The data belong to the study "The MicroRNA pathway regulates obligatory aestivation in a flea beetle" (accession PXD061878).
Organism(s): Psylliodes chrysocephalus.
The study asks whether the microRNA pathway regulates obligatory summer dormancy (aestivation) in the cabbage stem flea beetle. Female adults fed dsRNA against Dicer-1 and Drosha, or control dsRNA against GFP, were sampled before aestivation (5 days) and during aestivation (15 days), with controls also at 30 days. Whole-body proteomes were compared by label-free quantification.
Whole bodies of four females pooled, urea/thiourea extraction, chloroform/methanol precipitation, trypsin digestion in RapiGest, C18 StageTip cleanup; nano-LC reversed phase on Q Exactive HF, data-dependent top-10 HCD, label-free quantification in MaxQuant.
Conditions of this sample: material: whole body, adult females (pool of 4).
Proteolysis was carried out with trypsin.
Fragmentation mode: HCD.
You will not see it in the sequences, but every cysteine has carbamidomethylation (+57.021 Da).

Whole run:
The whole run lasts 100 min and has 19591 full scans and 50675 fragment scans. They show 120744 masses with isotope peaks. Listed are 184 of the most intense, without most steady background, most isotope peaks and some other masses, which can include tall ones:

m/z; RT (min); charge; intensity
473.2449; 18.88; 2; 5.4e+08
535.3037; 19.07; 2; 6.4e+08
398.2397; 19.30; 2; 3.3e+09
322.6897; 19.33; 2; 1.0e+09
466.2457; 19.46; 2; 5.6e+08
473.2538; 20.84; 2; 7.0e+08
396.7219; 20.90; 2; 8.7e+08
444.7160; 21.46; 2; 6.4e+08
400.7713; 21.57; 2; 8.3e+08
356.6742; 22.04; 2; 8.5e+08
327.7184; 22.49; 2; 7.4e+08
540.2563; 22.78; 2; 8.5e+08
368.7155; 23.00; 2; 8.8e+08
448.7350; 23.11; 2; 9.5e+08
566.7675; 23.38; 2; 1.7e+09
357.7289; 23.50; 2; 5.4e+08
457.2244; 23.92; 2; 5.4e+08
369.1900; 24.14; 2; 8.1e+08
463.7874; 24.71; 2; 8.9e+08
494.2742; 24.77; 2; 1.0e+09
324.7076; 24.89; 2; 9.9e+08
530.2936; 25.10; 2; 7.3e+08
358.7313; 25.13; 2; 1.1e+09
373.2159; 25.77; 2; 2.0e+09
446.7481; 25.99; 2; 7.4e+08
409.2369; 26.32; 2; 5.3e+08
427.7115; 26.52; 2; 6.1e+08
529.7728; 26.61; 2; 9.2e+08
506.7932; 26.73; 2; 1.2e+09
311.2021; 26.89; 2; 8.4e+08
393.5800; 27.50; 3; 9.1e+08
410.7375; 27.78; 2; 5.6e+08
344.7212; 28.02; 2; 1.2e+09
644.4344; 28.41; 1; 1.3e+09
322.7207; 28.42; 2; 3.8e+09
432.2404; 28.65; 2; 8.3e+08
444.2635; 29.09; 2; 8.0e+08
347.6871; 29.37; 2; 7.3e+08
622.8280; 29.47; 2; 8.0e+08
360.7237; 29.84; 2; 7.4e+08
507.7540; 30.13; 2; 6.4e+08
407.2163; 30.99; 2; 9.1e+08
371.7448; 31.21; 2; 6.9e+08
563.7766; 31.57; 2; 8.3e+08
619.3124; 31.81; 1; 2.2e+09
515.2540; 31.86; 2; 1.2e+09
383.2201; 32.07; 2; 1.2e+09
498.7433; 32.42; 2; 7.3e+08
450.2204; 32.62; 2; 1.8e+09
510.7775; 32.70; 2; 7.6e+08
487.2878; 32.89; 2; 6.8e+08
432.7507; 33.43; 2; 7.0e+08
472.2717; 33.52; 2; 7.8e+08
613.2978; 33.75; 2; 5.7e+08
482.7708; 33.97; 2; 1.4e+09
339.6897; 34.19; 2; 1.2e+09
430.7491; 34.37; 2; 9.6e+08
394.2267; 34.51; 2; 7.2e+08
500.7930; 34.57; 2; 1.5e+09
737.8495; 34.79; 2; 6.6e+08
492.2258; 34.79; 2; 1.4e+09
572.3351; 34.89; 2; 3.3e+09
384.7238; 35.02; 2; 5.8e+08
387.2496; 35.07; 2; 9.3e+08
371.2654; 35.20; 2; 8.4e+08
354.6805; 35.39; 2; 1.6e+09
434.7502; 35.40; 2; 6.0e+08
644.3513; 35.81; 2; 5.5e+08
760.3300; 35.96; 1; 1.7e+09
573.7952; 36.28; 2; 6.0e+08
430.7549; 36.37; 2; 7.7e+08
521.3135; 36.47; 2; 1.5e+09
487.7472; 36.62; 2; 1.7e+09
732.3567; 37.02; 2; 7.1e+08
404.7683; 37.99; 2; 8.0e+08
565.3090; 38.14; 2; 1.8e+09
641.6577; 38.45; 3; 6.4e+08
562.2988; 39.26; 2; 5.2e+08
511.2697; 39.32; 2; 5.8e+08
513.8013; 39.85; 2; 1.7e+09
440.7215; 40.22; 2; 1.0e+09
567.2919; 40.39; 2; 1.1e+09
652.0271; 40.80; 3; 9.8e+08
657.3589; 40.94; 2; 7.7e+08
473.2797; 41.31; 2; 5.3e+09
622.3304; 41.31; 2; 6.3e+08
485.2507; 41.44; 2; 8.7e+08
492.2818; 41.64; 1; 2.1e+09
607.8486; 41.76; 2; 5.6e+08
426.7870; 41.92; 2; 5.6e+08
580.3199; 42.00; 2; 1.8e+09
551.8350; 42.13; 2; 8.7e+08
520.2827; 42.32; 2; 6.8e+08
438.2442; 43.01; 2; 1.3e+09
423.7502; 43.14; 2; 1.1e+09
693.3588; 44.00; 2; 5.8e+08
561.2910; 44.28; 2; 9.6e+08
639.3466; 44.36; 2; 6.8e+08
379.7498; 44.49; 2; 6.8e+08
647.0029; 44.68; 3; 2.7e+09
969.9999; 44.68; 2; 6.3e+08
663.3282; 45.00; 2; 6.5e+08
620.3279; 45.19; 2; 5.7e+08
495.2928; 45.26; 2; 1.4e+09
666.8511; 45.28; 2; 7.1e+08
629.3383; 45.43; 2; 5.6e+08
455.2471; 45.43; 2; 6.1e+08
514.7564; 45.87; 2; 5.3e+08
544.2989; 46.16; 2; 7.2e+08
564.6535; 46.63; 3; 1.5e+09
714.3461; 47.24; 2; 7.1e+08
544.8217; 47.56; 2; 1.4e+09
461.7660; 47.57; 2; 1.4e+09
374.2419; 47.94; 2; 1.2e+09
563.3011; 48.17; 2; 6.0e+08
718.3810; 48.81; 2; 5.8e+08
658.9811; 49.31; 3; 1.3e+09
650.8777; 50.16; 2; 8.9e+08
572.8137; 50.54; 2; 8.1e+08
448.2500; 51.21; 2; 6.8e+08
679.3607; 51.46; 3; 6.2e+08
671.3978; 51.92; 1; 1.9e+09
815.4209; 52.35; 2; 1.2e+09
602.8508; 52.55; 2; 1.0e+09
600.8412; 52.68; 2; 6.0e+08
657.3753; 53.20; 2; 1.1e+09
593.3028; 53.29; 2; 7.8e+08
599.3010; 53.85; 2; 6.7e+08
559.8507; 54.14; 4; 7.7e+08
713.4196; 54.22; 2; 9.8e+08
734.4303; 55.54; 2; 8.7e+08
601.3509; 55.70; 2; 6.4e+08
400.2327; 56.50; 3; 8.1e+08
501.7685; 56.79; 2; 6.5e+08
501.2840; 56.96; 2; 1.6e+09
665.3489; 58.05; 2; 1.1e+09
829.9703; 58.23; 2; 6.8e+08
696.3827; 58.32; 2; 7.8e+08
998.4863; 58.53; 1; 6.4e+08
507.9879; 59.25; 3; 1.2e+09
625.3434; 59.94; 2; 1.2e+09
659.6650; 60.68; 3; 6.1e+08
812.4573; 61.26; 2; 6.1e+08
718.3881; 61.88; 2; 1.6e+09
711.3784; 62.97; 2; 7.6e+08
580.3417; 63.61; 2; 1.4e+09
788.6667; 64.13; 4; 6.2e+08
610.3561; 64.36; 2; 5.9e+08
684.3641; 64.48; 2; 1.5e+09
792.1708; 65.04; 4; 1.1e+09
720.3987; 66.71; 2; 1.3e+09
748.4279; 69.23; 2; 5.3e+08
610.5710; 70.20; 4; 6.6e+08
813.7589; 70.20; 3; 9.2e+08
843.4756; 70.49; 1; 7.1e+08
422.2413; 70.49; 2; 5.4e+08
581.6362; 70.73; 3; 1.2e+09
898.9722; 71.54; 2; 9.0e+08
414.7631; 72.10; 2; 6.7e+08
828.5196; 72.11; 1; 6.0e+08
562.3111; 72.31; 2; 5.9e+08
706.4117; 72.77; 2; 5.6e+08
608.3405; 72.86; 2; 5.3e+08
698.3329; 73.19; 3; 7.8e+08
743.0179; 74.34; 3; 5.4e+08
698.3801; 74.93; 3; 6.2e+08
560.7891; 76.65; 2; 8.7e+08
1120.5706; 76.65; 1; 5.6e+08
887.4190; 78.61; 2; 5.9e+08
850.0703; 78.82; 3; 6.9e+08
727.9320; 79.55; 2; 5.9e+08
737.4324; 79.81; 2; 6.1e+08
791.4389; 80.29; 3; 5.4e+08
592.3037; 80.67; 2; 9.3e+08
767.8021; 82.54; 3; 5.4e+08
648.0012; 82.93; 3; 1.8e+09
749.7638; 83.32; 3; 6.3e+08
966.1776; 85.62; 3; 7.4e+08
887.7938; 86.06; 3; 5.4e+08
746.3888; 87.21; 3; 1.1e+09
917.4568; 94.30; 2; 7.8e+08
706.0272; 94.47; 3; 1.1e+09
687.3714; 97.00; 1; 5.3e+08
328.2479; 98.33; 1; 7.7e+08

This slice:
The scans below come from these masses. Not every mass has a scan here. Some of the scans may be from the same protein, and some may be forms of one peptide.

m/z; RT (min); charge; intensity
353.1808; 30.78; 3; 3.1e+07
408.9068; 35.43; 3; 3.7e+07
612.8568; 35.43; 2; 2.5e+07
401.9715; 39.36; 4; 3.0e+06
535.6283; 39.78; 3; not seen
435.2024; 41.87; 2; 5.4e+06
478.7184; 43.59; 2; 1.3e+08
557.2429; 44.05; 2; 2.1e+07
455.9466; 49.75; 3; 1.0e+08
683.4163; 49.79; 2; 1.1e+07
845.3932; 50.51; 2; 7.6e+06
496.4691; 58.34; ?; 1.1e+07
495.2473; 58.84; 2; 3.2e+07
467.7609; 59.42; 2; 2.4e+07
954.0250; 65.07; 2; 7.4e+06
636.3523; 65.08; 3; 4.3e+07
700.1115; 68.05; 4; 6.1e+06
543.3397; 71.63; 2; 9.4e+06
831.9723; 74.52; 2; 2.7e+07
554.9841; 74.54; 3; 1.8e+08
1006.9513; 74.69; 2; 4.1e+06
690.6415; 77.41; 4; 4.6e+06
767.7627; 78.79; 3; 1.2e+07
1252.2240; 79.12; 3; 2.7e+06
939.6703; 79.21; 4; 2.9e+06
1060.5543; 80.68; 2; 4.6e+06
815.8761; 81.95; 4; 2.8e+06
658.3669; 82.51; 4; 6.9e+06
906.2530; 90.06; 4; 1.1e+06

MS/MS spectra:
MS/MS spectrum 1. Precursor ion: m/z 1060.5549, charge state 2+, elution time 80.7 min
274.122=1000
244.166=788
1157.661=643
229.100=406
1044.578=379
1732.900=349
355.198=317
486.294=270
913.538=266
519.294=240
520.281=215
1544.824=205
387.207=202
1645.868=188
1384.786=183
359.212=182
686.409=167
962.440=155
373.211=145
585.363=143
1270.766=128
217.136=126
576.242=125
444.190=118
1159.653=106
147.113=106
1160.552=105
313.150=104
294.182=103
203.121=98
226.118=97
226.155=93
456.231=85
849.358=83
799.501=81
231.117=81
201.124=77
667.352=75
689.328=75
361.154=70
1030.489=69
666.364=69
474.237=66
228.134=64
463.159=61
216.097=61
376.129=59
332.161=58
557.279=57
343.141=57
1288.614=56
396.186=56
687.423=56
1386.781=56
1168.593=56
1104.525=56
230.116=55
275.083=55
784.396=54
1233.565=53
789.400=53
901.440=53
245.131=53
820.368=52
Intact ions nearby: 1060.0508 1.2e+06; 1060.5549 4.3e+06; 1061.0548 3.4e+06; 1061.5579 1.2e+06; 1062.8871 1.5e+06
Peak assignments: no assignments
Interpretation: no confident match

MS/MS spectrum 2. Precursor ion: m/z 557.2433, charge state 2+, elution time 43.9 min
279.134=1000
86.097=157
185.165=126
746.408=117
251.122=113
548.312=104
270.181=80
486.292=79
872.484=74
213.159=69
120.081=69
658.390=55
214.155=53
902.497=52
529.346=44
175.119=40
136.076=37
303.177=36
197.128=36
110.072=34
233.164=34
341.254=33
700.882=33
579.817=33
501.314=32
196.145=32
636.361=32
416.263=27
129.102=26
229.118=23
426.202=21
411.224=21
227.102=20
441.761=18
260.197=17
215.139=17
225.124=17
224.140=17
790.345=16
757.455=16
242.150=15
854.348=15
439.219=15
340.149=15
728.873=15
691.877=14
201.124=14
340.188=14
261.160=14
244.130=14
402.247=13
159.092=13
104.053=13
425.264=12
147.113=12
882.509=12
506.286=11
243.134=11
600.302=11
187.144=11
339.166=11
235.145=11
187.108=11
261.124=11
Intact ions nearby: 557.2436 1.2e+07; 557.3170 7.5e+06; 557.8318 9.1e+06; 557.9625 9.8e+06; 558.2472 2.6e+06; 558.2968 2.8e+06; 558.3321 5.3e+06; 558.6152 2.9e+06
Peak assignments: no assignments
Interpretation: not identified
Some peaks fit a peptide that may have been co-isolated: QIDVELIGAR (2+), giving 175.119 y1, 242.150 b2, 303.177 y3, 416.263 y4, 529.346 y5, 658.390 y6, 757.455 y7, 872.484 y8

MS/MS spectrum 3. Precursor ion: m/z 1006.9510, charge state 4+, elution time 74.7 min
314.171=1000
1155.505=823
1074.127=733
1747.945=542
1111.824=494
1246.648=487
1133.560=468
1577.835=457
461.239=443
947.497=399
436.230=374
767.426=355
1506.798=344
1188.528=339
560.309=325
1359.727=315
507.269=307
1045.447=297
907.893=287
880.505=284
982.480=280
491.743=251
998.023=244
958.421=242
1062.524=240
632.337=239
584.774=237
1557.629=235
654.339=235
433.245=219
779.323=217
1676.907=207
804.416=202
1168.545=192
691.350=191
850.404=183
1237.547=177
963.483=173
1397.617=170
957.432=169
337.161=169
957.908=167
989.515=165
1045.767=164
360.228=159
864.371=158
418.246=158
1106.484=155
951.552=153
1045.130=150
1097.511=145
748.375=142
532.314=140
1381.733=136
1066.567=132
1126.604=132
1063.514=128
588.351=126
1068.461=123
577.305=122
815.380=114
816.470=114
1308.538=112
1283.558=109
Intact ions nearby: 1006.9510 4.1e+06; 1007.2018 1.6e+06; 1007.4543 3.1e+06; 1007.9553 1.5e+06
Peak assignments: 418.246 y3 +KDR, 588.351 y5 +GI, 748.375 y6 +C, 982.480 y8 +SF, 491.743 y8(2+), 1097.511 y9 +D, 1168.545 y10 +A, 584.774 y10(2+), 1283.558 y11 +D, 1397.617 y12 +N, 1557.629 y13 +C, 779.323 y13(2+), 864.371 y15(2+) +GI, 907.893 y16(2+) +S, 957.432 y17(2+) +V, 1045.130 y27(3+), 1074.127 y28(3+) +S, 1111.824 y29(3+) +I, 1155.505 y30(3+) +M, 1188.528 y31(3+) +V, 1237.547 y32(3+) +F, 314.171 b3 +AEL, 461.239 b4 +F, 560.309 b5 +V, 691.350 b6 +M, 433.245 a4, 532.314 a5, 360.228 internal LFV
Interpretation: AELFVMISNFDDDRVDQDVSGICNDADSFCGIKDR as its M+1 isotope
Conf.: 95%
From: Tyrosinase copper-binding domain-containing protein (PSYICH_LOCUS2862, A0A9P0CNQ5)

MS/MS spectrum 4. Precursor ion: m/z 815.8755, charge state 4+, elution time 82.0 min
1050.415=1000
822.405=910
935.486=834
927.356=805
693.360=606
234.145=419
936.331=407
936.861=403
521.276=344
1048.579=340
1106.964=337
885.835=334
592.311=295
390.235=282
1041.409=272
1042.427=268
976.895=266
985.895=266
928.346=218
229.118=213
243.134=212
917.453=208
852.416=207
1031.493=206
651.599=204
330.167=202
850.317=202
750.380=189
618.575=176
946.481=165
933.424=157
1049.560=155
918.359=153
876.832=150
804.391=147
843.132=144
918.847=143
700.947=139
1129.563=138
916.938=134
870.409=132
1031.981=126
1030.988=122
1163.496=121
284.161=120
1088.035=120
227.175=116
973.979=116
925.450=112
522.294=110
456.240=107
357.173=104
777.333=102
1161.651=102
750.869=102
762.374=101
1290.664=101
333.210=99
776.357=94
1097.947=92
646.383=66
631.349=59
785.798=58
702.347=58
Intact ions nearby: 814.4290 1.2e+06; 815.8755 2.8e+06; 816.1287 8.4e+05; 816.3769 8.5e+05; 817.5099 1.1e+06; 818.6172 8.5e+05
Peak assignments: 234.145 y2 +SK, 333.210 y3 +V, 390.235 y4 +G, 521.276 y5 +M, 592.311 y6 +A, 693.360 y7 +T, 822.405 y8 +E, 935.486 y9 +L, 1048.579 y10 +L, 1161.651 y11 +I, 777.333 b7, 785.798 b13(2+), 850.317 b14(2+) +E, 885.835 b15(2+) +A, 985.895 b17(2+) +TV, 1050.415 b18(2+) +E, 1106.964 b19(2+) +I, 1163.496 b20(2+) +L, 804.391 y8-H2O, 946.481 y18-NH3(2+), 876.832 b15-H2O(2+), 927.356 b16-H2O(2+), 976.895 b17-H2O(2+), 1041.409 b18-H2O(2+), 1097.947 b19-H2O(2+), 227.175 internal IL, 229.118 internal VE, 243.134 internal EI, 330.167 internal TVE
Interpretation: EAGKEFDCHDYMSEATVEILLETAMGVSK
Conf.: 99%
From: Cytochrome P450 (PSYICH_LOCUS5171, A0A9P0CLY5)

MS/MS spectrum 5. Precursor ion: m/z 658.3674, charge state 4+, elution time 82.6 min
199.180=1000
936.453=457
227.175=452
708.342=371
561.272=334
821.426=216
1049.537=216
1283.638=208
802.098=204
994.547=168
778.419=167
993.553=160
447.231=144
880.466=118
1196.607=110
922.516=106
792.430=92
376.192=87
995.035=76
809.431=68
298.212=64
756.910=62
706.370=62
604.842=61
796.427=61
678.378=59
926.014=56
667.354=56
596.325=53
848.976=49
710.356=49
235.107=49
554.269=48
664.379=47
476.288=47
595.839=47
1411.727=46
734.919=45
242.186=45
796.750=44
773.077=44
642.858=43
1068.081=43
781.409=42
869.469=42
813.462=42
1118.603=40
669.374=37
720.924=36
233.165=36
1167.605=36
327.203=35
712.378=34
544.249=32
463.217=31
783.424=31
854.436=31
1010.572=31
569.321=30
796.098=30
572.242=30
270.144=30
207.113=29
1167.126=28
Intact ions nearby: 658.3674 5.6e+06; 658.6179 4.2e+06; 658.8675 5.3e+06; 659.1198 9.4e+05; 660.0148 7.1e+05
Peak assignments: 376.192 y3 +NSR, 447.231 y4 +A, 561.272 y5 +N, 708.342 y6 +F, 821.426 y7 +L, 936.453 y8 +D, 1049.537 y9 +I, 1196.607 y10 +F, 1283.638 y11 +S, 1411.727 y12 +K, 706.370 y12(2+), 869.469 y15(2+) +NVL, 926.014 y16(2+) +L, 994.547 y17(2+) +H, 1068.081 y18(2+) +F, 712.378 y18(3+), 1118.603 y19(2+) +T, 1167.126 y20(2+) +P, 778.419 y20(3+), 802.098 y21(3+) +A, 227.175 b2 +LI, 298.212 b3 +A, 544.249 y5-NH3, 199.180 a2, 207.113 internal SF-CO, 235.107 internal SF, 242.186 internal LK, 270.144 internal APT, 327.203 internal LNV, 463.217 internal SFID, 476.288 internal LKSF
Interpretation: LIAPTFHLNVLKSFIDLFNANSR
Conf.: 99%
From: Cytochrome P450 (PSYICH_LOCUS5171, A0A9P0CLY5)

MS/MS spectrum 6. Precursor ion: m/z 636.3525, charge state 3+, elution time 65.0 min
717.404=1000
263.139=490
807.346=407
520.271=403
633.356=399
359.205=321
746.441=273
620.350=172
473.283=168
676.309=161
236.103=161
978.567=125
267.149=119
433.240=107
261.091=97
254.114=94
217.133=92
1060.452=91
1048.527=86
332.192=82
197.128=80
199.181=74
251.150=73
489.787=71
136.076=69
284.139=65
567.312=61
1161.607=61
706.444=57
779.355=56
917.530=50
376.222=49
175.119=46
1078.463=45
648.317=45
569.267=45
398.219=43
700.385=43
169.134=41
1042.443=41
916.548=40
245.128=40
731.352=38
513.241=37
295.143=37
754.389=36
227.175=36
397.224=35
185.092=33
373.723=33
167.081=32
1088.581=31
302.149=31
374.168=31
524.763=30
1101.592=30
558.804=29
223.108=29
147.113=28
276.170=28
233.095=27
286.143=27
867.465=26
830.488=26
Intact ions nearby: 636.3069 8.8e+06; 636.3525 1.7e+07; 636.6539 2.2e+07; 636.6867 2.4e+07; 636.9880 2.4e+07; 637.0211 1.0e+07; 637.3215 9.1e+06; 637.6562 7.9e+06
Peak assignments: 147.113 y1 +K, 332.192 y3 +GQ, 433.240 y4 +T, 520.271 y5 +S, 633.356 y6 +I, 746.441 y7 +L, 373.723 y7(2+), 916.548 y9 +GL, 1088.581 y11 +GD, 295.143 b2 +FF, 1048.527 b9, 524.763 b9(2+), 1161.607 b10 +L, 267.149 a2, 374.168 internal STGQ, 397.224 internal PWL, 569.267 internal PWLGD
Interpretation: FFKPWLGDGLLISTGQK
Conf.: 99%
From: Cytochrome P450 (PSYICH_LOCUS5171, A0A9P0CLY5)

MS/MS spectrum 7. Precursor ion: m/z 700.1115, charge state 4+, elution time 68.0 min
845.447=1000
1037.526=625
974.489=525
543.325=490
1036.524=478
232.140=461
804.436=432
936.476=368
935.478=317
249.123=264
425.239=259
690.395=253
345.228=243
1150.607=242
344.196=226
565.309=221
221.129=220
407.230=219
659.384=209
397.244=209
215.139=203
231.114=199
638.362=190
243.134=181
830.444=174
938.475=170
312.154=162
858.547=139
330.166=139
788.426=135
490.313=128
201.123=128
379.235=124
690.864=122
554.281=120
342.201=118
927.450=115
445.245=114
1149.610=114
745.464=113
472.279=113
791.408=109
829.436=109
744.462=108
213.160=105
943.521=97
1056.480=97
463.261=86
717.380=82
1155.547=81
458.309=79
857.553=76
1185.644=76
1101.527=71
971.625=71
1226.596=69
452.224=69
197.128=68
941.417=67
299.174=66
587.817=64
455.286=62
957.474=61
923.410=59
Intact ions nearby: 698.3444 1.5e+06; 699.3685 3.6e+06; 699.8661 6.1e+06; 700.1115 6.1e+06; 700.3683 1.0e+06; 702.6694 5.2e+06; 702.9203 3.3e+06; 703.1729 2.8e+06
Peak assignments: 638.362 y6, 927.450 y9 +SSD, 1056.480 y10 +E, 1155.547 y11 +V, 1226.596 y12 +A, 452.224 b4, 565.309 b5 +I, 791.408 b7 +PE, 938.475 b8 +F, 1101.527 b9 +Y, 935.478 b17(2+)
Interpretation: SHINIPEFYVGSILAVESSDPHSLGK as its M+1 isotope
Conf.: 90%
From: Large ribosomal subunit protein bL19m (PSYICH_LOCUS13942, A0A9P0D103)

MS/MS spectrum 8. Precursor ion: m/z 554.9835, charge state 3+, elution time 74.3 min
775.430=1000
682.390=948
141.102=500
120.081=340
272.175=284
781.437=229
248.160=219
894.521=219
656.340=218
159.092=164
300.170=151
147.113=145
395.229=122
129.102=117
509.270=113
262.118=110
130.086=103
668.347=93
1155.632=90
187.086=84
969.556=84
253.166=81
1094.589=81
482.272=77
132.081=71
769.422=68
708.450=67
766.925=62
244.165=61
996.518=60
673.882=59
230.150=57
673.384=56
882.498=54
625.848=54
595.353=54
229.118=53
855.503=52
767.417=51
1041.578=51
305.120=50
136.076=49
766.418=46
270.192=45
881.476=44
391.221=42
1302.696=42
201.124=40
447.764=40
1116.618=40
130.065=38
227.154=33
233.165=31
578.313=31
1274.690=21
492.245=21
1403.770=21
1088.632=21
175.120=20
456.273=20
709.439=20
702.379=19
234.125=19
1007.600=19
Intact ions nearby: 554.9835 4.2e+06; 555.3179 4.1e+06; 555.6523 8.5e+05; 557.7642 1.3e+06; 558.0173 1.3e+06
Peak assignments: 147.113 y1 +K, 248.160 y2 +T, 395.229 y3 +F, 509.270 y4 +N, 656.340 y5 +F, 769.422 y6 +I, 882.498 y7 +I, 1094.589 y9 +PD, 625.848 y10(2+) +R, 682.390 y11(2+) +L, 775.430 y12(2+) +W, 300.170 b2 +IW, 781.437 b6, 391.221 b6(2+), 894.521 b7 +I, 447.764 b7(2+), 1007.600 b8 +I, 129.102 y1-H2O, 130.086 y1-NH3, 230.150 y2-H2O, 492.245 y4-NH3, 673.384 y11-H2O(2+), 673.882 y11-NH3(2+), 766.418 y12-H2O(2+), 766.925 y12-NH3(2+), 272.175 a2, 201.124 internal DI-CO, 229.118 internal DI, 234.125 internal FN-CO, 262.118 internal FN, 270.192 internal LR, 456.273 internal WLR, 482.272 internal LRPD, 120.081 imm F, 159.092 imm W
Interpretation: IWLRPDIIFNFTK
Conf.: 99%
From: Cytochrome P450 (PSYICH_LOCUS5171, A0A9P0CLY5)

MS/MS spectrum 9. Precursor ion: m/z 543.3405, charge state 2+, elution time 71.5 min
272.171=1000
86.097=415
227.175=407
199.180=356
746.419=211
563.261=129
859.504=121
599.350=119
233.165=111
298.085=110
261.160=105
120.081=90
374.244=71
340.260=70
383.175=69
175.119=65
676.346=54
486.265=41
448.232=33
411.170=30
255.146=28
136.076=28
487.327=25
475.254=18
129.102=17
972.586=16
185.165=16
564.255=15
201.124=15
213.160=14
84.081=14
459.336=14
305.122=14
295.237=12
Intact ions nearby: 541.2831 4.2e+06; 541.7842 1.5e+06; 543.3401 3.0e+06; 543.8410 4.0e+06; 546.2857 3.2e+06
Peak assignments: 175.119 y1 +R, 272.171 y2 +P, 486.265 y4 +VD, 599.350 y5 +L, 746.419 y6 +F, 859.504 y7 +I, 972.586 y8 +L, 227.175 b2 +LL, 340.260 b3 +I, 487.327 b4 +F, 255.146 y2-NH3, 199.180 a2, 459.336 a4, 185.165 internal LV-CO, 213.160 internal LV, 233.165 internal IF-CO, 261.160 internal IF, 374.244 internal LIF, 475.254 internal FLVD, 86.097 imm L/I, 120.081 imm F
Interpretation: LLIFLVDPR
Conf.: 99%
From: Cytochrome P450 (PSYICH_LOCUS5171, A0A9P0CLY5)

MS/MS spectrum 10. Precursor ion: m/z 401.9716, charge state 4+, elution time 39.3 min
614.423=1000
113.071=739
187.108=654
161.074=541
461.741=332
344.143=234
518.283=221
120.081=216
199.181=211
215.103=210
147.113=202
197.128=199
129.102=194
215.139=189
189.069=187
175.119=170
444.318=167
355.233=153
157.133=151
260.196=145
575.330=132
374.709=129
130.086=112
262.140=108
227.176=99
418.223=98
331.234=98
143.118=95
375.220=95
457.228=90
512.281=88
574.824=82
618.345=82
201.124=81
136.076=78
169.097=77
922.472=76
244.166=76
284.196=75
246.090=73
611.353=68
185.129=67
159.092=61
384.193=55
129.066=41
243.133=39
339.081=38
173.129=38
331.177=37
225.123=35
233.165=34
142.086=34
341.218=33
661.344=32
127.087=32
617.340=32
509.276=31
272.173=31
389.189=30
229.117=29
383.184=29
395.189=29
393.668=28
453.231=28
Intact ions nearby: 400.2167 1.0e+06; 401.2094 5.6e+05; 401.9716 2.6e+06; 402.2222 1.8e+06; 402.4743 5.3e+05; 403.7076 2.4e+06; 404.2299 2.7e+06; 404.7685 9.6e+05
Peak assignments: 147.113 y1 +K, 262.140 y2 +D, 375.220 y3 +I, 512.281 y4 +H, 611.353 y5 +V, 374.709 y6(2+) +H, 418.223 y7(2+) +S, 922.472 y8 +S, 461.741 y8(2+), 518.283 y9(2+) +L, 574.824 y10(2+) +I, 215.103 b2 +DV, 344.143 b3 +E, 457.228 b4 +I, 129.102 y1-H2O, 130.086 y1-NH3, 453.231 y8-NH3(2+), 509.276 y9-H2O(2+), 187.108 a2
Interpretation: DVEIILSSHVHIDK
Conf.: 99%
From: Cytochrome P450 (PSYICH_LOCUS5171, A0A9P0CLY5)
Probably co-isolated: GMGILALK (2+), giving 189.069 b2, 246.090 b3, 260.196 y2, 331.234 y3, 444.318 y4, 614.423 y6

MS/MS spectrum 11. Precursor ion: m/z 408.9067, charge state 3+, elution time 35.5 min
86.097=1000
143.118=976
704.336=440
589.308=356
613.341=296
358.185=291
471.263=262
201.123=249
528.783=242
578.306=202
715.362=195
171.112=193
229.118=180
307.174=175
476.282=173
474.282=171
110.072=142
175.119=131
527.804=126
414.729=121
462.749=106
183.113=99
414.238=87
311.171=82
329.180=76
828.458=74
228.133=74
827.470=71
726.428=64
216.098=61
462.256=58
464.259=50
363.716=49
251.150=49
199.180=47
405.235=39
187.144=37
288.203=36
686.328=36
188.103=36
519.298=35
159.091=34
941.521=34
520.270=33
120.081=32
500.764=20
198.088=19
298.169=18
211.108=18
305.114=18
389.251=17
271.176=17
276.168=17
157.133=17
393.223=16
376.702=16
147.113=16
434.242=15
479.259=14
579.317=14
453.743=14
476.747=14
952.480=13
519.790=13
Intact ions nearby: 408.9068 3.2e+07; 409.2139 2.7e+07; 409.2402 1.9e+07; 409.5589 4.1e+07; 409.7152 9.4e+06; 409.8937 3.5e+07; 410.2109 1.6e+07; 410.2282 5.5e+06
Peak assignments: 175.119 y1 +R, 276.168 y2 +T, 389.251 y3 +L, 476.282 y4 +S, 613.341 y5 +H, 307.174 y5(2+), 726.428 y6 +I, 363.716 y6(2+), 827.470 y7 +T, 414.238 y7(2+), 941.521 y8 +N, 471.263 y8(2+), 527.804 y9(2+) +I, 171.112 b2 +GL, 298.169 y5-H2O(2+), 405.235 y7-H2O(2+), 462.256 y8-H2O(2+), 462.749 y8-NH3(2+), 519.298 y9-NH3(2+), 143.118 a2, 183.113 internal SL-H2O, 188.103 internal NT-CO, 198.088 internal NT-H2O, 201.123 internal SL, 216.098 internal NT, 228.133 internal IN, 251.150 internal IH, 311.171 internal INT-H2O, 329.180 internal INT, 86.097 imm L/I, 110.072 imm H
Interpretation: GLINTIHSLTR
Conf.: 99%
From: Cytochrome P450 (PSYICH_LOCUS5171, A0A9P0CLY5)
Probably co-isolated: AVDLLHNAAFR (3+), giving 393.223 y3, 464.259 y4, 578.306 y5, 715.362 y6

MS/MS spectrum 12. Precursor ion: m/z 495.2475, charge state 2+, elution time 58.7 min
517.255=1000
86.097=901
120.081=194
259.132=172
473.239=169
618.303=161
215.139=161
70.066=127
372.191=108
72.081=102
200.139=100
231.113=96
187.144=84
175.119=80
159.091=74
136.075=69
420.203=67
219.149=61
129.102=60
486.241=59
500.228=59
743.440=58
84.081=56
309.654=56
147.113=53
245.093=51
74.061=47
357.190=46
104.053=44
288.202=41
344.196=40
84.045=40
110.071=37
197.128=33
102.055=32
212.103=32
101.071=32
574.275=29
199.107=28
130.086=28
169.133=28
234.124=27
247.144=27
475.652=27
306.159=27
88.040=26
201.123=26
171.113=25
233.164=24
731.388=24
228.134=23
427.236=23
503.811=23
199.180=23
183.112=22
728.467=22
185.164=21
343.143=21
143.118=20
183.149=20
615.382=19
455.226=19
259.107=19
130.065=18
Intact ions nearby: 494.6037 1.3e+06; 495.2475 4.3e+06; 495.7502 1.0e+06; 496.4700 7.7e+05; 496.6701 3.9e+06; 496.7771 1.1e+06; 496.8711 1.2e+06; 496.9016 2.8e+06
Peak assignments: 175.119 y1 +R, 306.159 y2 +M, 420.203 y3 +N, 517.255 y4 +P, 259.132 y4(2+), 618.303 y5 +T, 309.654 y5(2+), 731.388 y6 +L, 259.107 b2 +[Gln->pyro-Glu]-QF, 372.191 b3 +L, 473.239 b4 +T, 500.228 y4-NH3, 357.190 y6-H2O(2+), 455.226 b4-H2O, 84.045 a1, 231.113 a2, 344.196 a3, 486.241 parent-H2O(2+), 171.113 internal TP-CO, 187.144 internal LT-CO, 197.128 internal LT-H2O, 199.107 internal TP, 212.103 internal PN, 215.139 internal LT, 343.143 internal PNM, 70.066 imm P, 74.061 imm T, 86.097 imm L/I, 101.071 imm Q, 104.053 imm M, 120.081 imm F
Interpretation: [Gln->pyro-Glu]-QFLTPNMR
Conf.: 99%
From: Tyrosinase copper-binding domain-containing protein (PSYICH_LOCUS2862, A0A9P0CNQ5)

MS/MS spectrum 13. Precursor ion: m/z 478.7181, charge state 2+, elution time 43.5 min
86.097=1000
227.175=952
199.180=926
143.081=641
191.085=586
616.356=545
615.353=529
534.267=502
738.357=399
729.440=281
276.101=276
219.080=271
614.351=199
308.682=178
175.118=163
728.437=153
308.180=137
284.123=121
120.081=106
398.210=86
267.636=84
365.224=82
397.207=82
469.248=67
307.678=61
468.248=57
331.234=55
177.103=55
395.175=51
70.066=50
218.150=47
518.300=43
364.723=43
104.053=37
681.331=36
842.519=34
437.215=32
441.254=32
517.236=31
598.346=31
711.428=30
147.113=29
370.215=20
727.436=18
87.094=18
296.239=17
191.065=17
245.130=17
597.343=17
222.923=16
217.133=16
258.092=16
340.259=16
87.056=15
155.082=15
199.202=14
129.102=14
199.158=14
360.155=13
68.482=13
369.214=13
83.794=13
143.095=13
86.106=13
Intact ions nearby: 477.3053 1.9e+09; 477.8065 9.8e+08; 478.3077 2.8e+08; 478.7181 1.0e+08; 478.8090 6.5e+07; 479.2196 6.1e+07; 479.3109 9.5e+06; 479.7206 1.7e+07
Peak assignments: 175.118 y1 +R, 437.215 y3 +FD, 534.267 y4 +P, 267.636 y4(2+), 681.331 y5 +F, 738.357 y6 +G, 219.080 b2 +SM, 276.101 b3 +G, 517.236 y4-NH3, 258.092 b3-H2O, 191.085 a2, 360.155 internal PFD, 70.066 imm P, 104.053 imm M, 120.081 imm F
Interpretation: SMGFPFDR
Conf.: 99%
From: Tyrosinase copper-binding domain-containing protein (PSYICH_LOCUS2862, A0A9P0CNQ5)

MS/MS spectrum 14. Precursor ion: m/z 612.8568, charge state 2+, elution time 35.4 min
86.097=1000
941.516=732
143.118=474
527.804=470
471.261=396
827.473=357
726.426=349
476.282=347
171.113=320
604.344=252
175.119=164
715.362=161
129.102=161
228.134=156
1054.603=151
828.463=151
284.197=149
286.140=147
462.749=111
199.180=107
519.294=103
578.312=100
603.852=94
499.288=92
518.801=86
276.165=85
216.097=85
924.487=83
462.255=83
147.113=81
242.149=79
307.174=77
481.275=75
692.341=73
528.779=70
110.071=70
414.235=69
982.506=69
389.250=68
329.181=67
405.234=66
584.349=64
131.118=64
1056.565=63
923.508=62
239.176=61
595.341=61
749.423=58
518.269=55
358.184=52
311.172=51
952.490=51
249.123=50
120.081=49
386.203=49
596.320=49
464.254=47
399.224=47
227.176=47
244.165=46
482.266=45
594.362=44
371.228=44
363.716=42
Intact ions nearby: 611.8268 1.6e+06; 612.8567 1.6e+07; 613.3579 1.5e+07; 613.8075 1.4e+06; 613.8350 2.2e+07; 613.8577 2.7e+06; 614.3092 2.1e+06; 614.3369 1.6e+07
Same neutral mass as scan 11, in a different charge state and at about the same time. The peaks in common include that scan's y4, y5(2+), y6, y6(2+), y7, y8, y8(2+) and y9(2+).
Peak assignments: 175.119 y1 +R, 276.165 y2 +T, 389.250 y3 +L, 476.282 y4 +S, 307.174 y5(2+) +H, 726.426 y6 +I, 363.716 y6(2+), 827.473 y7 +T, 941.516 y8 +N, 471.261 y8(2+), 1054.603 y9 +I, 527.804 y9(2+), 584.349 y10(2+) +L, 171.113 b2 +GL, 284.197 b3 +I, 499.288 b5 +NT, 749.423 b7 +IH, 596.320 y5-NH3, 405.234 y7-H2O(2+), 923.508 y8-H2O, 924.487 y8-NH3, 462.255 y8-H2O(2+), 462.749 y8-NH3(2+), 518.801 y9-H2O(2+), 519.294 y9-NH3(2+), 481.275 b5-H2O, 594.362 b6-H2O, 595.341 b6-NH3, 143.118 a2, 603.852 parent-H2O(2+), 604.344 parent-NH3(2+), 199.180 internal LI-CO, 216.097 internal NT, 227.176 internal LI, 228.134 internal IN, 311.172 internal INT-H2O, 329.181 internal INT, 86.097 imm L/I, 110.071 imm H
Interpretation: GLINTIHSLTR
Conf.: 99%
From: Cytochrome P450 (PSYICH_LOCUS5171, A0A9P0CLY5)
Probably co-isolated: AVDLLHNAAFR (2+), giving 286.140 b3, 399.224 b4, 715.362 y6, 1056.565 y9

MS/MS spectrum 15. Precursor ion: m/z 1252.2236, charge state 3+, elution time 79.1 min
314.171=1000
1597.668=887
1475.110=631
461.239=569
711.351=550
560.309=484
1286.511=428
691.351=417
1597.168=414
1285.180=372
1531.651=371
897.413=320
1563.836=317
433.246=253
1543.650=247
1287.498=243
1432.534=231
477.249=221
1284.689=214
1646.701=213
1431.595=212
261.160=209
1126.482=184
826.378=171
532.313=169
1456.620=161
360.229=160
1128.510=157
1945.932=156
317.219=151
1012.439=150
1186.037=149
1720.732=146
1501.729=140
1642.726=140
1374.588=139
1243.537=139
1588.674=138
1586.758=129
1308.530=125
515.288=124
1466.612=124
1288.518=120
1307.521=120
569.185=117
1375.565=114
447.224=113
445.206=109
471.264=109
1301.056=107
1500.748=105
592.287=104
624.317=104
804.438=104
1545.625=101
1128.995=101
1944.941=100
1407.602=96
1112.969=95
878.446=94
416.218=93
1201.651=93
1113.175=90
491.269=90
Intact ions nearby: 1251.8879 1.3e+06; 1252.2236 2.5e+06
Peak assignments: 317.219 y3 +GIK, 477.249 y4 +C, 624.317 y5 +F, 711.351 y6 +S, 826.378 y7 +D, 897.413 y8 +A, 1012.439 y9 +D, 1126.482 y10 +N, 1286.511 y11 +C, 1456.620 y13 +GI, 1543.650 y14 +S, 1642.726 y15 +V, 1128.510 y20(2+), 1186.037 y21(2+) +D, 1243.537 y22(2+) +D, 1301.056 y23(2+) +D, 1374.588 y24(2+) +F, 1431.595 y25(2+) +N, 1475.110 y26(2+) +S, 1531.651 y27(2+) +I, 1597.168 y28(2+) +M, 1646.701 y29(2+) +V, 314.171 b3 +AEL, 461.239 b4 +F, 560.309 b5 +V, 691.351 b6 +M, 804.438 b7 +I, 1466.612 y26-NH3(2+), 1588.674 y28-NH3(2+), 433.246 a4, 532.313 a5, 261.160 internal LF, 360.229 internal LFV, 491.269 internal LFVM, 1597.668 y28(2+)+i
Interpretation: AELFVMISNFDDDRVDQDVSGICNDADSFCGIK as its M+2 isotope
Conf.: 99%
From: Tyrosinase copper-binding domain-containing protein (PSYICH_LOCUS2862, A0A9P0CNQ5)

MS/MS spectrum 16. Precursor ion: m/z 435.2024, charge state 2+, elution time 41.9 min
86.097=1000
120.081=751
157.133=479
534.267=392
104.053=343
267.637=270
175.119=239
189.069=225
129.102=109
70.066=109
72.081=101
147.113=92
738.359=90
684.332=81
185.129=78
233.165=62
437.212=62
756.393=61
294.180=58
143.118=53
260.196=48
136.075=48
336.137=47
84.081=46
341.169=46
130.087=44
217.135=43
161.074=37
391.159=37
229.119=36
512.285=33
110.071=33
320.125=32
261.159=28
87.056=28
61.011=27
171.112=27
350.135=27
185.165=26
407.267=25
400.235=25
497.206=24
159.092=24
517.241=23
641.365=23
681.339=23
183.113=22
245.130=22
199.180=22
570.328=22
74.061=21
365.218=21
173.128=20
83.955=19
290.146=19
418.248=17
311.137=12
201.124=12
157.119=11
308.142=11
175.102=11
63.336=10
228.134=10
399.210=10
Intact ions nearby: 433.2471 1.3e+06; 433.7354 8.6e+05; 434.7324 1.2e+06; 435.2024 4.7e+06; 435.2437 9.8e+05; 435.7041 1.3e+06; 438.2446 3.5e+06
Compared with scan 13, this peptide measures about 87.03 Da lighter. Recurring here: scan 13's y1, y3, y4, y4(2+), y5 and y6. Shifted by that mass: scan 13's b3 to 189.069 (b2 here).
Peak assignments: 175.119 y1 +R, 290.146 y2 +D, 437.212 y3 +F, 534.267 y4 +P, 267.637 y4(2+), 681.339 y5 +F, 341.169 y5(2+), 738.359 y6 +G, 189.069 b2 +MG, 336.137 b3 +F, 517.241 y4-NH3, 161.074 a2, 308.142 a3, 217.135 internal FP-CO, 245.130 internal FP, 70.066 imm P, 104.053 imm M, 120.081 imm F
Interpretation: MGFPFDR
Conf.: 99%
From: Tyrosinase copper-binding domain-containing protein (PSYICH_LOCUS2862, A0A9P0CNQ5)

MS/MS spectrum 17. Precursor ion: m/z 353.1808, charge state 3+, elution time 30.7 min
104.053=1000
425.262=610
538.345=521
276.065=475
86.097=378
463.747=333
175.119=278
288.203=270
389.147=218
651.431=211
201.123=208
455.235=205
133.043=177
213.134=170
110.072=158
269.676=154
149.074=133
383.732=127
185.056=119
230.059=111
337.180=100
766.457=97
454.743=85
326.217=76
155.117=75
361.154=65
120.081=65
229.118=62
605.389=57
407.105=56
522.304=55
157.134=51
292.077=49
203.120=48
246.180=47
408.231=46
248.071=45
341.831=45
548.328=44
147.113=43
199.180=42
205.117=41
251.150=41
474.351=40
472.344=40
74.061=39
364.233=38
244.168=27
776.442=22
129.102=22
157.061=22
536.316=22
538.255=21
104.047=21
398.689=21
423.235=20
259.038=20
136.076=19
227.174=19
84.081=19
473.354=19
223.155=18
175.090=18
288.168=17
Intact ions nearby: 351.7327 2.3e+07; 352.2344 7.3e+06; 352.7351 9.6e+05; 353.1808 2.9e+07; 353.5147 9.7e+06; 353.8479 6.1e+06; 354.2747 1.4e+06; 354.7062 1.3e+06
Peak assignments: 175.119 y1 +R, 288.203 y2 +I, 425.262 y3 +H, 213.134 y3(2+), 538.345 y4 +L, 269.676 y4(2+), 651.431 y5 +I, 326.217 y5(2+), 766.457 y6 +D, 383.732 y6(2+), 463.747 y7(2+) +C, 292.077 b2 +MC, 407.105 b3 +D, 408.231 y3-NH3, 454.743 y7-H2O(2+), 455.235 y7-NH3(2+), 199.180 internal IL-CO, 201.123 internal DI-CO, 223.155 internal LH-CO, 227.174 internal IL, 229.118 internal DI, 248.071 internal CD-CO, 251.150 internal LH, 276.065 internal CD, 364.233 internal ILH, 389.147 internal CDI, 86.097 imm L/I, 104.053 imm M, 110.072 imm H, 133.043 imm C(cam)
Interpretation: MCDILHIR
Conf.: 99%
From: Cytochrome P450 (PSYICH_LOCUS5171, A0A9P0CLY5)

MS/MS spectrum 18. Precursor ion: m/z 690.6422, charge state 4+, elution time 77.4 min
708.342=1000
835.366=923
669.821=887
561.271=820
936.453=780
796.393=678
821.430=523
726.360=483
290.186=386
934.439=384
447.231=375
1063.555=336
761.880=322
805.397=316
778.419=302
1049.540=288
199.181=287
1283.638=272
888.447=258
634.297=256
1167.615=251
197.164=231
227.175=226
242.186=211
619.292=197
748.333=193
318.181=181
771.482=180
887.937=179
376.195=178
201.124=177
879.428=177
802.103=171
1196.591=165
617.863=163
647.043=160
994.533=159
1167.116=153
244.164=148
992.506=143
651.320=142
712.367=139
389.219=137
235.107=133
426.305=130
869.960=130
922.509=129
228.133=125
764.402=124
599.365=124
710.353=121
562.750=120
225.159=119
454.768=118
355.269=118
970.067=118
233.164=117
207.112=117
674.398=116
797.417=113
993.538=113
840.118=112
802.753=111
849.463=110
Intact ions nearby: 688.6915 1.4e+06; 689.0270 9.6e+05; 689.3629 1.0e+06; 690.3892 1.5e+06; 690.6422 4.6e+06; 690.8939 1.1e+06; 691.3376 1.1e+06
Peak assignments: 376.195 y3 +NSR, 447.231 y4 +A, 561.271 y5 +N, 708.342 y6 +F, 821.430 y7 +L, 936.453 y8 +D, 1049.540 y9 +I, 1196.591 y10 +F, 1283.638 y11 +S, 994.533 y17(2+), 1167.116 y20(2+) +PTF, 778.419 y20(3+), 802.103 y21(3+) +A, 242.186 b2 +KL, 355.269 b3 +I, 426.305 b4 +A, 771.482 b7 +PTF, 454.768 b8(2+) +H, 617.863 b11(2+) +LNV, 674.398 b12(2+) +L, 225.159 b2-NH3, 1167.615 y20(2+)+i
Interpretation: KLIAPTFHLNVLKSFIDLFNANSR as its M+1 isotope
Conf.: 95%
From: Cytochrome P450 (PSYICH_LOCUS5171, A0A9P0CLY5)

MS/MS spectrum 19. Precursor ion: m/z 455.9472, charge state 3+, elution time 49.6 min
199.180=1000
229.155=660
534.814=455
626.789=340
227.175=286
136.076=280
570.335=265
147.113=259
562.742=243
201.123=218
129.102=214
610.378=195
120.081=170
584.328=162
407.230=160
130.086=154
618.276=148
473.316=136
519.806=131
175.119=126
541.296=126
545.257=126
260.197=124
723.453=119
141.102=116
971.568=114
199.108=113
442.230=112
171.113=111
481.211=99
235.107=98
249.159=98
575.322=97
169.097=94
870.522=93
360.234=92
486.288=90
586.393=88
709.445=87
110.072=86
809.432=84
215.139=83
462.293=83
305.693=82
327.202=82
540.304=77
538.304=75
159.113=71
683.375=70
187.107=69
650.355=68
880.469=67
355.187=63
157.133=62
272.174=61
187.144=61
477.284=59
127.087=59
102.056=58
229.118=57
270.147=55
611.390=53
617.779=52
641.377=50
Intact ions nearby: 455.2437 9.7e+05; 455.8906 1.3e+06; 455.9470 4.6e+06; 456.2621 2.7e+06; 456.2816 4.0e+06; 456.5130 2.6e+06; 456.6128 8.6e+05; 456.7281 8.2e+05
Compared with scan 5, this peptide measures about 1264.62 Da lighter. Shared peaks include that scan's b2. Moved by the same mass, divided by the ion's charge: that scan's y19(2+) to 486.288 (y8(2+) here), y20(2+) to 534.814 (y9(2+) here).
Peak assignments: 147.113 y1 +K, 260.197 y2 +L, 586.393 y5 +LNV, 723.453 y6 +H, 870.522 y7 +F, 971.568 y8 +T, 486.288 y8(2+), 534.814 y9(2+) +P, 570.335 y10(2+) +A, 227.175 b2 +LI, 129.102 y1-H2O, 130.086 y1-NH3, 477.284 y8-H2O(2+), 199.180 a2, 270.147 internal APT, 327.202 internal LNV, 110.072 imm H, 120.081 imm F
Interpretation: LIAPTFHLNVLK
Conf.: 99%
From: Cytochrome P450 (PSYICH_LOCUS5171, A0A9P0CLY5)

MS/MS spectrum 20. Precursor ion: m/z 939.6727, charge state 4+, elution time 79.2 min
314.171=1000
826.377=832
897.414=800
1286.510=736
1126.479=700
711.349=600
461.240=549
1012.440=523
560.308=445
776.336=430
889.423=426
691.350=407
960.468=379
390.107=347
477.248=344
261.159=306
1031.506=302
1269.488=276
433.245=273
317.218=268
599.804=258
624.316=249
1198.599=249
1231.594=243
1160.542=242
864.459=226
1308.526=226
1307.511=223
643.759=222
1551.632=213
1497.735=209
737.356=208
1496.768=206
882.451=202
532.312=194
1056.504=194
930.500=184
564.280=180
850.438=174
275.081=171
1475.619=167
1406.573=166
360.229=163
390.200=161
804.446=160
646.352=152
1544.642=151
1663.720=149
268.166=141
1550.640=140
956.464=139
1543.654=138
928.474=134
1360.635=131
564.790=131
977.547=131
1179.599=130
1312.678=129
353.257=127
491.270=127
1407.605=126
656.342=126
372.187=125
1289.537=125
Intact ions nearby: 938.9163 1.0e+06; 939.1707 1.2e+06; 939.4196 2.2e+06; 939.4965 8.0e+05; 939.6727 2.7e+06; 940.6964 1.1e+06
Peak assignments: 317.218 y3 +GIK, 477.248 y4 +C, 624.316 y5 +F, 711.349 y6 +S, 826.377 y7 +D, 897.414 y8 +A, 1012.440 y9 +D, 1126.479 y10 +N, 1286.510 y11 +C, 643.759 y11(2+), 1543.654 y14 +SGI, 314.171 b3 +AEL, 461.240 b4 +F, 560.308 b5 +V, 691.350 b6 +M, 1269.488 y11-NH3, 433.245 a4, 532.312 a5, 261.159 internal LF, 275.081 internal CN, 360.229 internal LFV, 390.107 internal CND, 390.200 internal ELF, 491.270 internal LFVM
Interpretation: AELFVMISNFDDDRVDQDVSGICNDADSFCGIK as its M+3 isotope
Conf.: 85%
Also possible: other (15%)
From: Tyrosinase copper-binding domain-containing protein (PSYICH_LOCUS2862, A0A9P0CNQ5)

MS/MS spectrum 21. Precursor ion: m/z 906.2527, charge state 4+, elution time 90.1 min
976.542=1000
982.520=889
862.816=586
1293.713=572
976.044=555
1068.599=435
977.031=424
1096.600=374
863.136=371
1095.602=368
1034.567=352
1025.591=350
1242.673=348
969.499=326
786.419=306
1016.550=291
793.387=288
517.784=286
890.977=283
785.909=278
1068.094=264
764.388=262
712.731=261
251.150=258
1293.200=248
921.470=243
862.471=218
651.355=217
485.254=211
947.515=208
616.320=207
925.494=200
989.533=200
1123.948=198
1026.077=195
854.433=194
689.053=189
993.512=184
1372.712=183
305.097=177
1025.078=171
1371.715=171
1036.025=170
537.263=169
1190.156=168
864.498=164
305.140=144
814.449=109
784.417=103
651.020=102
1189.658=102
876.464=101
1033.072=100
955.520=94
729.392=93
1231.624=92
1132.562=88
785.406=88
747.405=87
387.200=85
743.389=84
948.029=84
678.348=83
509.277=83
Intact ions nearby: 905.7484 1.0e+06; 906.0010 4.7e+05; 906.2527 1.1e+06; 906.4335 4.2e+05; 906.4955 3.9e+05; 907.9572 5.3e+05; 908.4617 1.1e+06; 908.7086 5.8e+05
Peak assignments: 925.494 y8, 982.520 y9 +G, 1095.602 y10 +I, 1242.673 y11 +F, 1371.715 y12 +E, 976.542 y18(2+), 1025.078 y19(2+) +P, 1293.200 y25(2+), 862.471 y25(3+), 814.449 y31(4+), 251.150 b2 +HL, 678.348 b6, 793.387 b7 +D, 921.470 b8 +K, 1034.567 b9 +I, 517.784 b9(2+), 785.909 b15(2+), 890.977 b17(2+) +PI, 947.515 b18(2+) +I, 976.044 b19(2+) +G, 651.020 b19(3+), 1068.094 b21(2+) +LA, 1016.550 b9-H2O, 509.277 b9-NH3(2+), 537.263 internal PGPDGL, 651.355 b19(3+)+i, 1068.599 b21(2+)+i, 1096.600 y10+i, 1293.713 y25(2+)+i, 1372.712 y12+i
Interpretation: HLNELADKIPGPDGLPIIGLALEFIGSSSEIFKK as its M+3 isotope
Conf.: 90%
From: Cytochrome P450 (PSYICH_LOCUS5171, A0A9P0CLY5)

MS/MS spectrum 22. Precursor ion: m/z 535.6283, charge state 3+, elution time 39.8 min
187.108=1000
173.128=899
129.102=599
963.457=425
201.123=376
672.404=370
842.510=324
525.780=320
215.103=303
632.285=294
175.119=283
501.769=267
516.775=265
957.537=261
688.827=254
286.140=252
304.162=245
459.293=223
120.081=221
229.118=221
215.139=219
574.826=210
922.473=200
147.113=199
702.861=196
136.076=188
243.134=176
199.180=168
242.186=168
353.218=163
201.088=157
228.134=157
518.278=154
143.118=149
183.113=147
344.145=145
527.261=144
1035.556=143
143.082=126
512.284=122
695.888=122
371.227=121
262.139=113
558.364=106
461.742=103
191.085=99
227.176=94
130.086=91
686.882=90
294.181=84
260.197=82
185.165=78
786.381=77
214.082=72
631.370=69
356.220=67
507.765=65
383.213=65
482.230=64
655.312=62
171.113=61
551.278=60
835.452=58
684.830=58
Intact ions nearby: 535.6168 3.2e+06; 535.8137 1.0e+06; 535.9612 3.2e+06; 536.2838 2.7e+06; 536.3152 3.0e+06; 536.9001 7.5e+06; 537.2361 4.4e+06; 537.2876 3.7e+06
Same neutral mass as scan 10, in a different charge state and at about the same time. The peaks in common include scan 10's b3, y1, y2, y4, y8, y8(2+), y9(2+) and y10(2+).
Peak assignments: 147.113 y1 +K, 262.139 y2 +D, 512.284 y4 +HI, 922.473 y8, 461.742 y8(2+), 1035.556 y9 +L, 518.278 y9(2+), 574.826 y10(2+) +I, 631.370 y11(2+) +I, 695.888 y12(2+) +E, 215.103 b2 +DV, 344.145 b3 +E, 129.102 y1-H2O, 130.086 y1-NH3, 686.882 y12-H2O(2+), 187.108 a2, 356.220 internal EII
Interpretation: DVEIILSSHVHIDK
Conf.: 99%
From: Cytochrome P450 (PSYICH_LOCUS5171, A0A9P0CLY5)
Probably co-isolated: LDGLNVAQLK (2+), giving 229.118 b2, 260.197 y2, 286.140 b3, 459.293 y4, 558.364 y5, 672.404 y6, 842.510 y8, 957.537 y9

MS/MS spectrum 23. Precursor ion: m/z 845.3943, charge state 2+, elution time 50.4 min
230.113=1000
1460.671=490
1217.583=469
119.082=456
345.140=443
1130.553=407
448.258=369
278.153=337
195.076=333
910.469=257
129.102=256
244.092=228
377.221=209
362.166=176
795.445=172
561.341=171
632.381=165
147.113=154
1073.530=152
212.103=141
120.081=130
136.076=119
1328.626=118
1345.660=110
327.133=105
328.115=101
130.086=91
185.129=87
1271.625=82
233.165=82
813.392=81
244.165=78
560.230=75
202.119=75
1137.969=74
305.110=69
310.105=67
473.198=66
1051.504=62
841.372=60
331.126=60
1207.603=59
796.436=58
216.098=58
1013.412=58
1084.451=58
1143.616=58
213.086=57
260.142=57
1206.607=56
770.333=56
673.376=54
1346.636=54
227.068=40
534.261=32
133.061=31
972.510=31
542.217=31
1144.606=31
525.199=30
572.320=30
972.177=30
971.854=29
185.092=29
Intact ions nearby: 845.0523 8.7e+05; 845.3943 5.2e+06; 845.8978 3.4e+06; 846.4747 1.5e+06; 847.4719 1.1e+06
Peak assignments: 147.113 y1 +K, 278.153 y2 +M, 377.221 y3 +V, 448.258 y4 +A, 561.341 y5 +L, 632.381 y6 +A, 795.445 y7 +Y, 910.469 y8 +D, 1073.530 y9 +Y, 1130.553 y10 +G, 1217.583 y11 +S, 1460.671 y13 +DQ, 230.113 b2 +TQ, 345.140 b3 +D, 473.198 b4 +Q, 560.230 b5 +S, 129.102 y1-H2O, 130.086 y1-NH3, 260.142 y2-H2O, 1328.626 y12-NH3, 212.103 b2-H2O, 213.086 b2-NH3, 327.133 b3-H2O, 328.115 b3-NH3, 542.217 b5-H2O, 202.119 a2, 185.129 internal AL, 216.098 internal QS, 244.092 internal QD, 331.126 internal DQS, 136.076 imm Y
Interpretation: TQDQSGYDYALAVMK
Conf.: 99%
From: Cytochrome P450 (PSYICH_LOCUS5171, A0A9P0CLY5)

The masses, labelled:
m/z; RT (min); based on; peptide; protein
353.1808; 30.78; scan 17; MCDILHIR; Cytochrome P450 (A0A9P0CLY5)
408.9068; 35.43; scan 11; GLINTIHSLTR; Cytochrome P450 (A0A9P0CLY5)
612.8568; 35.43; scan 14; GLINTIHSLTR; Cytochrome P450 (A0A9P0CLY5)
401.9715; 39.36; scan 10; DVEIILSSHVHIDK; Cytochrome P450 (A0A9P0CLY5)
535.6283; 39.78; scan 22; DVEIILSSHVHIDK; Cytochrome P450 (A0A9P0CLY5)
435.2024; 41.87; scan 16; MGFPFDR; Tyrosinase copper-binding domain-containing protein (A0A9P0CNQ5)
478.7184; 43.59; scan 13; SMGFPFDR; Tyrosinase copper-binding domain-containing protein (A0A9P0CNQ5)
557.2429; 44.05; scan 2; no label; -
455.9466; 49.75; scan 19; LIAPTFHLNVLK; Cytochrome P450 (A0A9P0CLY5)
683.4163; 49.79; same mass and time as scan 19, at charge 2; LIAPTFHLNVLK; Cytochrome P450 (A0A9P0CLY5)
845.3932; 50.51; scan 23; TQDQSGYDYALAVMK; Cytochrome P450 (A0A9P0CLY5)
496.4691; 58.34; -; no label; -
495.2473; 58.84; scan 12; [Gln->pyro-Glu]-QFLTPNMR; Tyrosinase copper-binding domain-containing protein (A0A9P0CNQ5)
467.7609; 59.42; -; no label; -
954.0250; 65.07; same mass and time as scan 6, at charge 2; FFKPWLGDGLLISTGQK; Cytochrome P450 (A0A9P0CLY5)
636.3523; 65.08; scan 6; FFKPWLGDGLLISTGQK; Cytochrome P450 (A0A9P0CLY5)
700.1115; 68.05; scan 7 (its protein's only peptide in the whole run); SHINIPEFYVGSILAVESSDPHSLGK as its M+1 isotope; Large ribosomal subunit protein bL19m (A0A9P0D103) (rests on one peptide)
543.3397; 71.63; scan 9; LLIFLVDPR; Cytochrome P450 (A0A9P0CLY5)
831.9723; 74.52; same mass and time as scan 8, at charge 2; IWLRPDIIFNFTK; Cytochrome P450 (A0A9P0CLY5)
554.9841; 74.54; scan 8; IWLRPDIIFNFTK; Cytochrome P450 (A0A9P0CLY5)
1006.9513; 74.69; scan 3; AELFVMISNFDDDRVDQDVSGICNDADSFCGIKDR as its M+1 isotope; Tyrosinase copper-binding domain-containing protein (A0A9P0CNQ5)
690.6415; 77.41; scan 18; KLIAPTFHLNVLKSFIDLFNANSR as its M+1 isotope; Cytochrome P450 (A0A9P0CLY5)
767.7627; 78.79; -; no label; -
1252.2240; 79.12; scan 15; AELFVMISNFDDDRVDQDVSGICNDADSFCGIK as its M+2 isotope; Tyrosinase copper-binding domain-containing protein (A0A9P0CNQ5)
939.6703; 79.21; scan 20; AELFVMISNFDDDRVDQDVSGICNDADSFCGIK as its M+3 isotope; Tyrosinase copper-binding domain-containing protein (A0A9P0CNQ5)
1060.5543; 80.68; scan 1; no label; -
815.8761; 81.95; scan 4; EAGKEFDCHDYMSEATVEILLETAMGVSK; Cytochrome P450 (A0A9P0CLY5)
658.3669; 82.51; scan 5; LIAPTFHLNVLKSFIDLFNANSR; Cytochrome P450 (A0A9P0CLY5)
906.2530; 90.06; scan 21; HLNELADKIPGPDGLPIIGLALEFIGSSSEIFKK as its M+3 isotope; Cytochrome P450 (A0A9P0CLY5)

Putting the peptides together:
- Scans 3, 12, 13, 15, 16 and 20: 5 peptides of Tyrosinase copper-binding domain-containing protein (PSYICH_LOCUS2862, A0A9P0CNQ5). These scans cover residues 600-634, 641-648 and 659-666 of its 685 residues.
- Scans 4, 5, 6, 8, 9, 10, 11, 14, 17, 18, 19, 21, 22 and 23: 12 peptides of Cytochrome P450 (PSYICH_LOCUS5171, A0A9P0CLY5). These scans cover residues 44-77, 97-119, 125-141, 147-170, 179-207, 209-231, 235-247 and 254-264 of its 561 residues.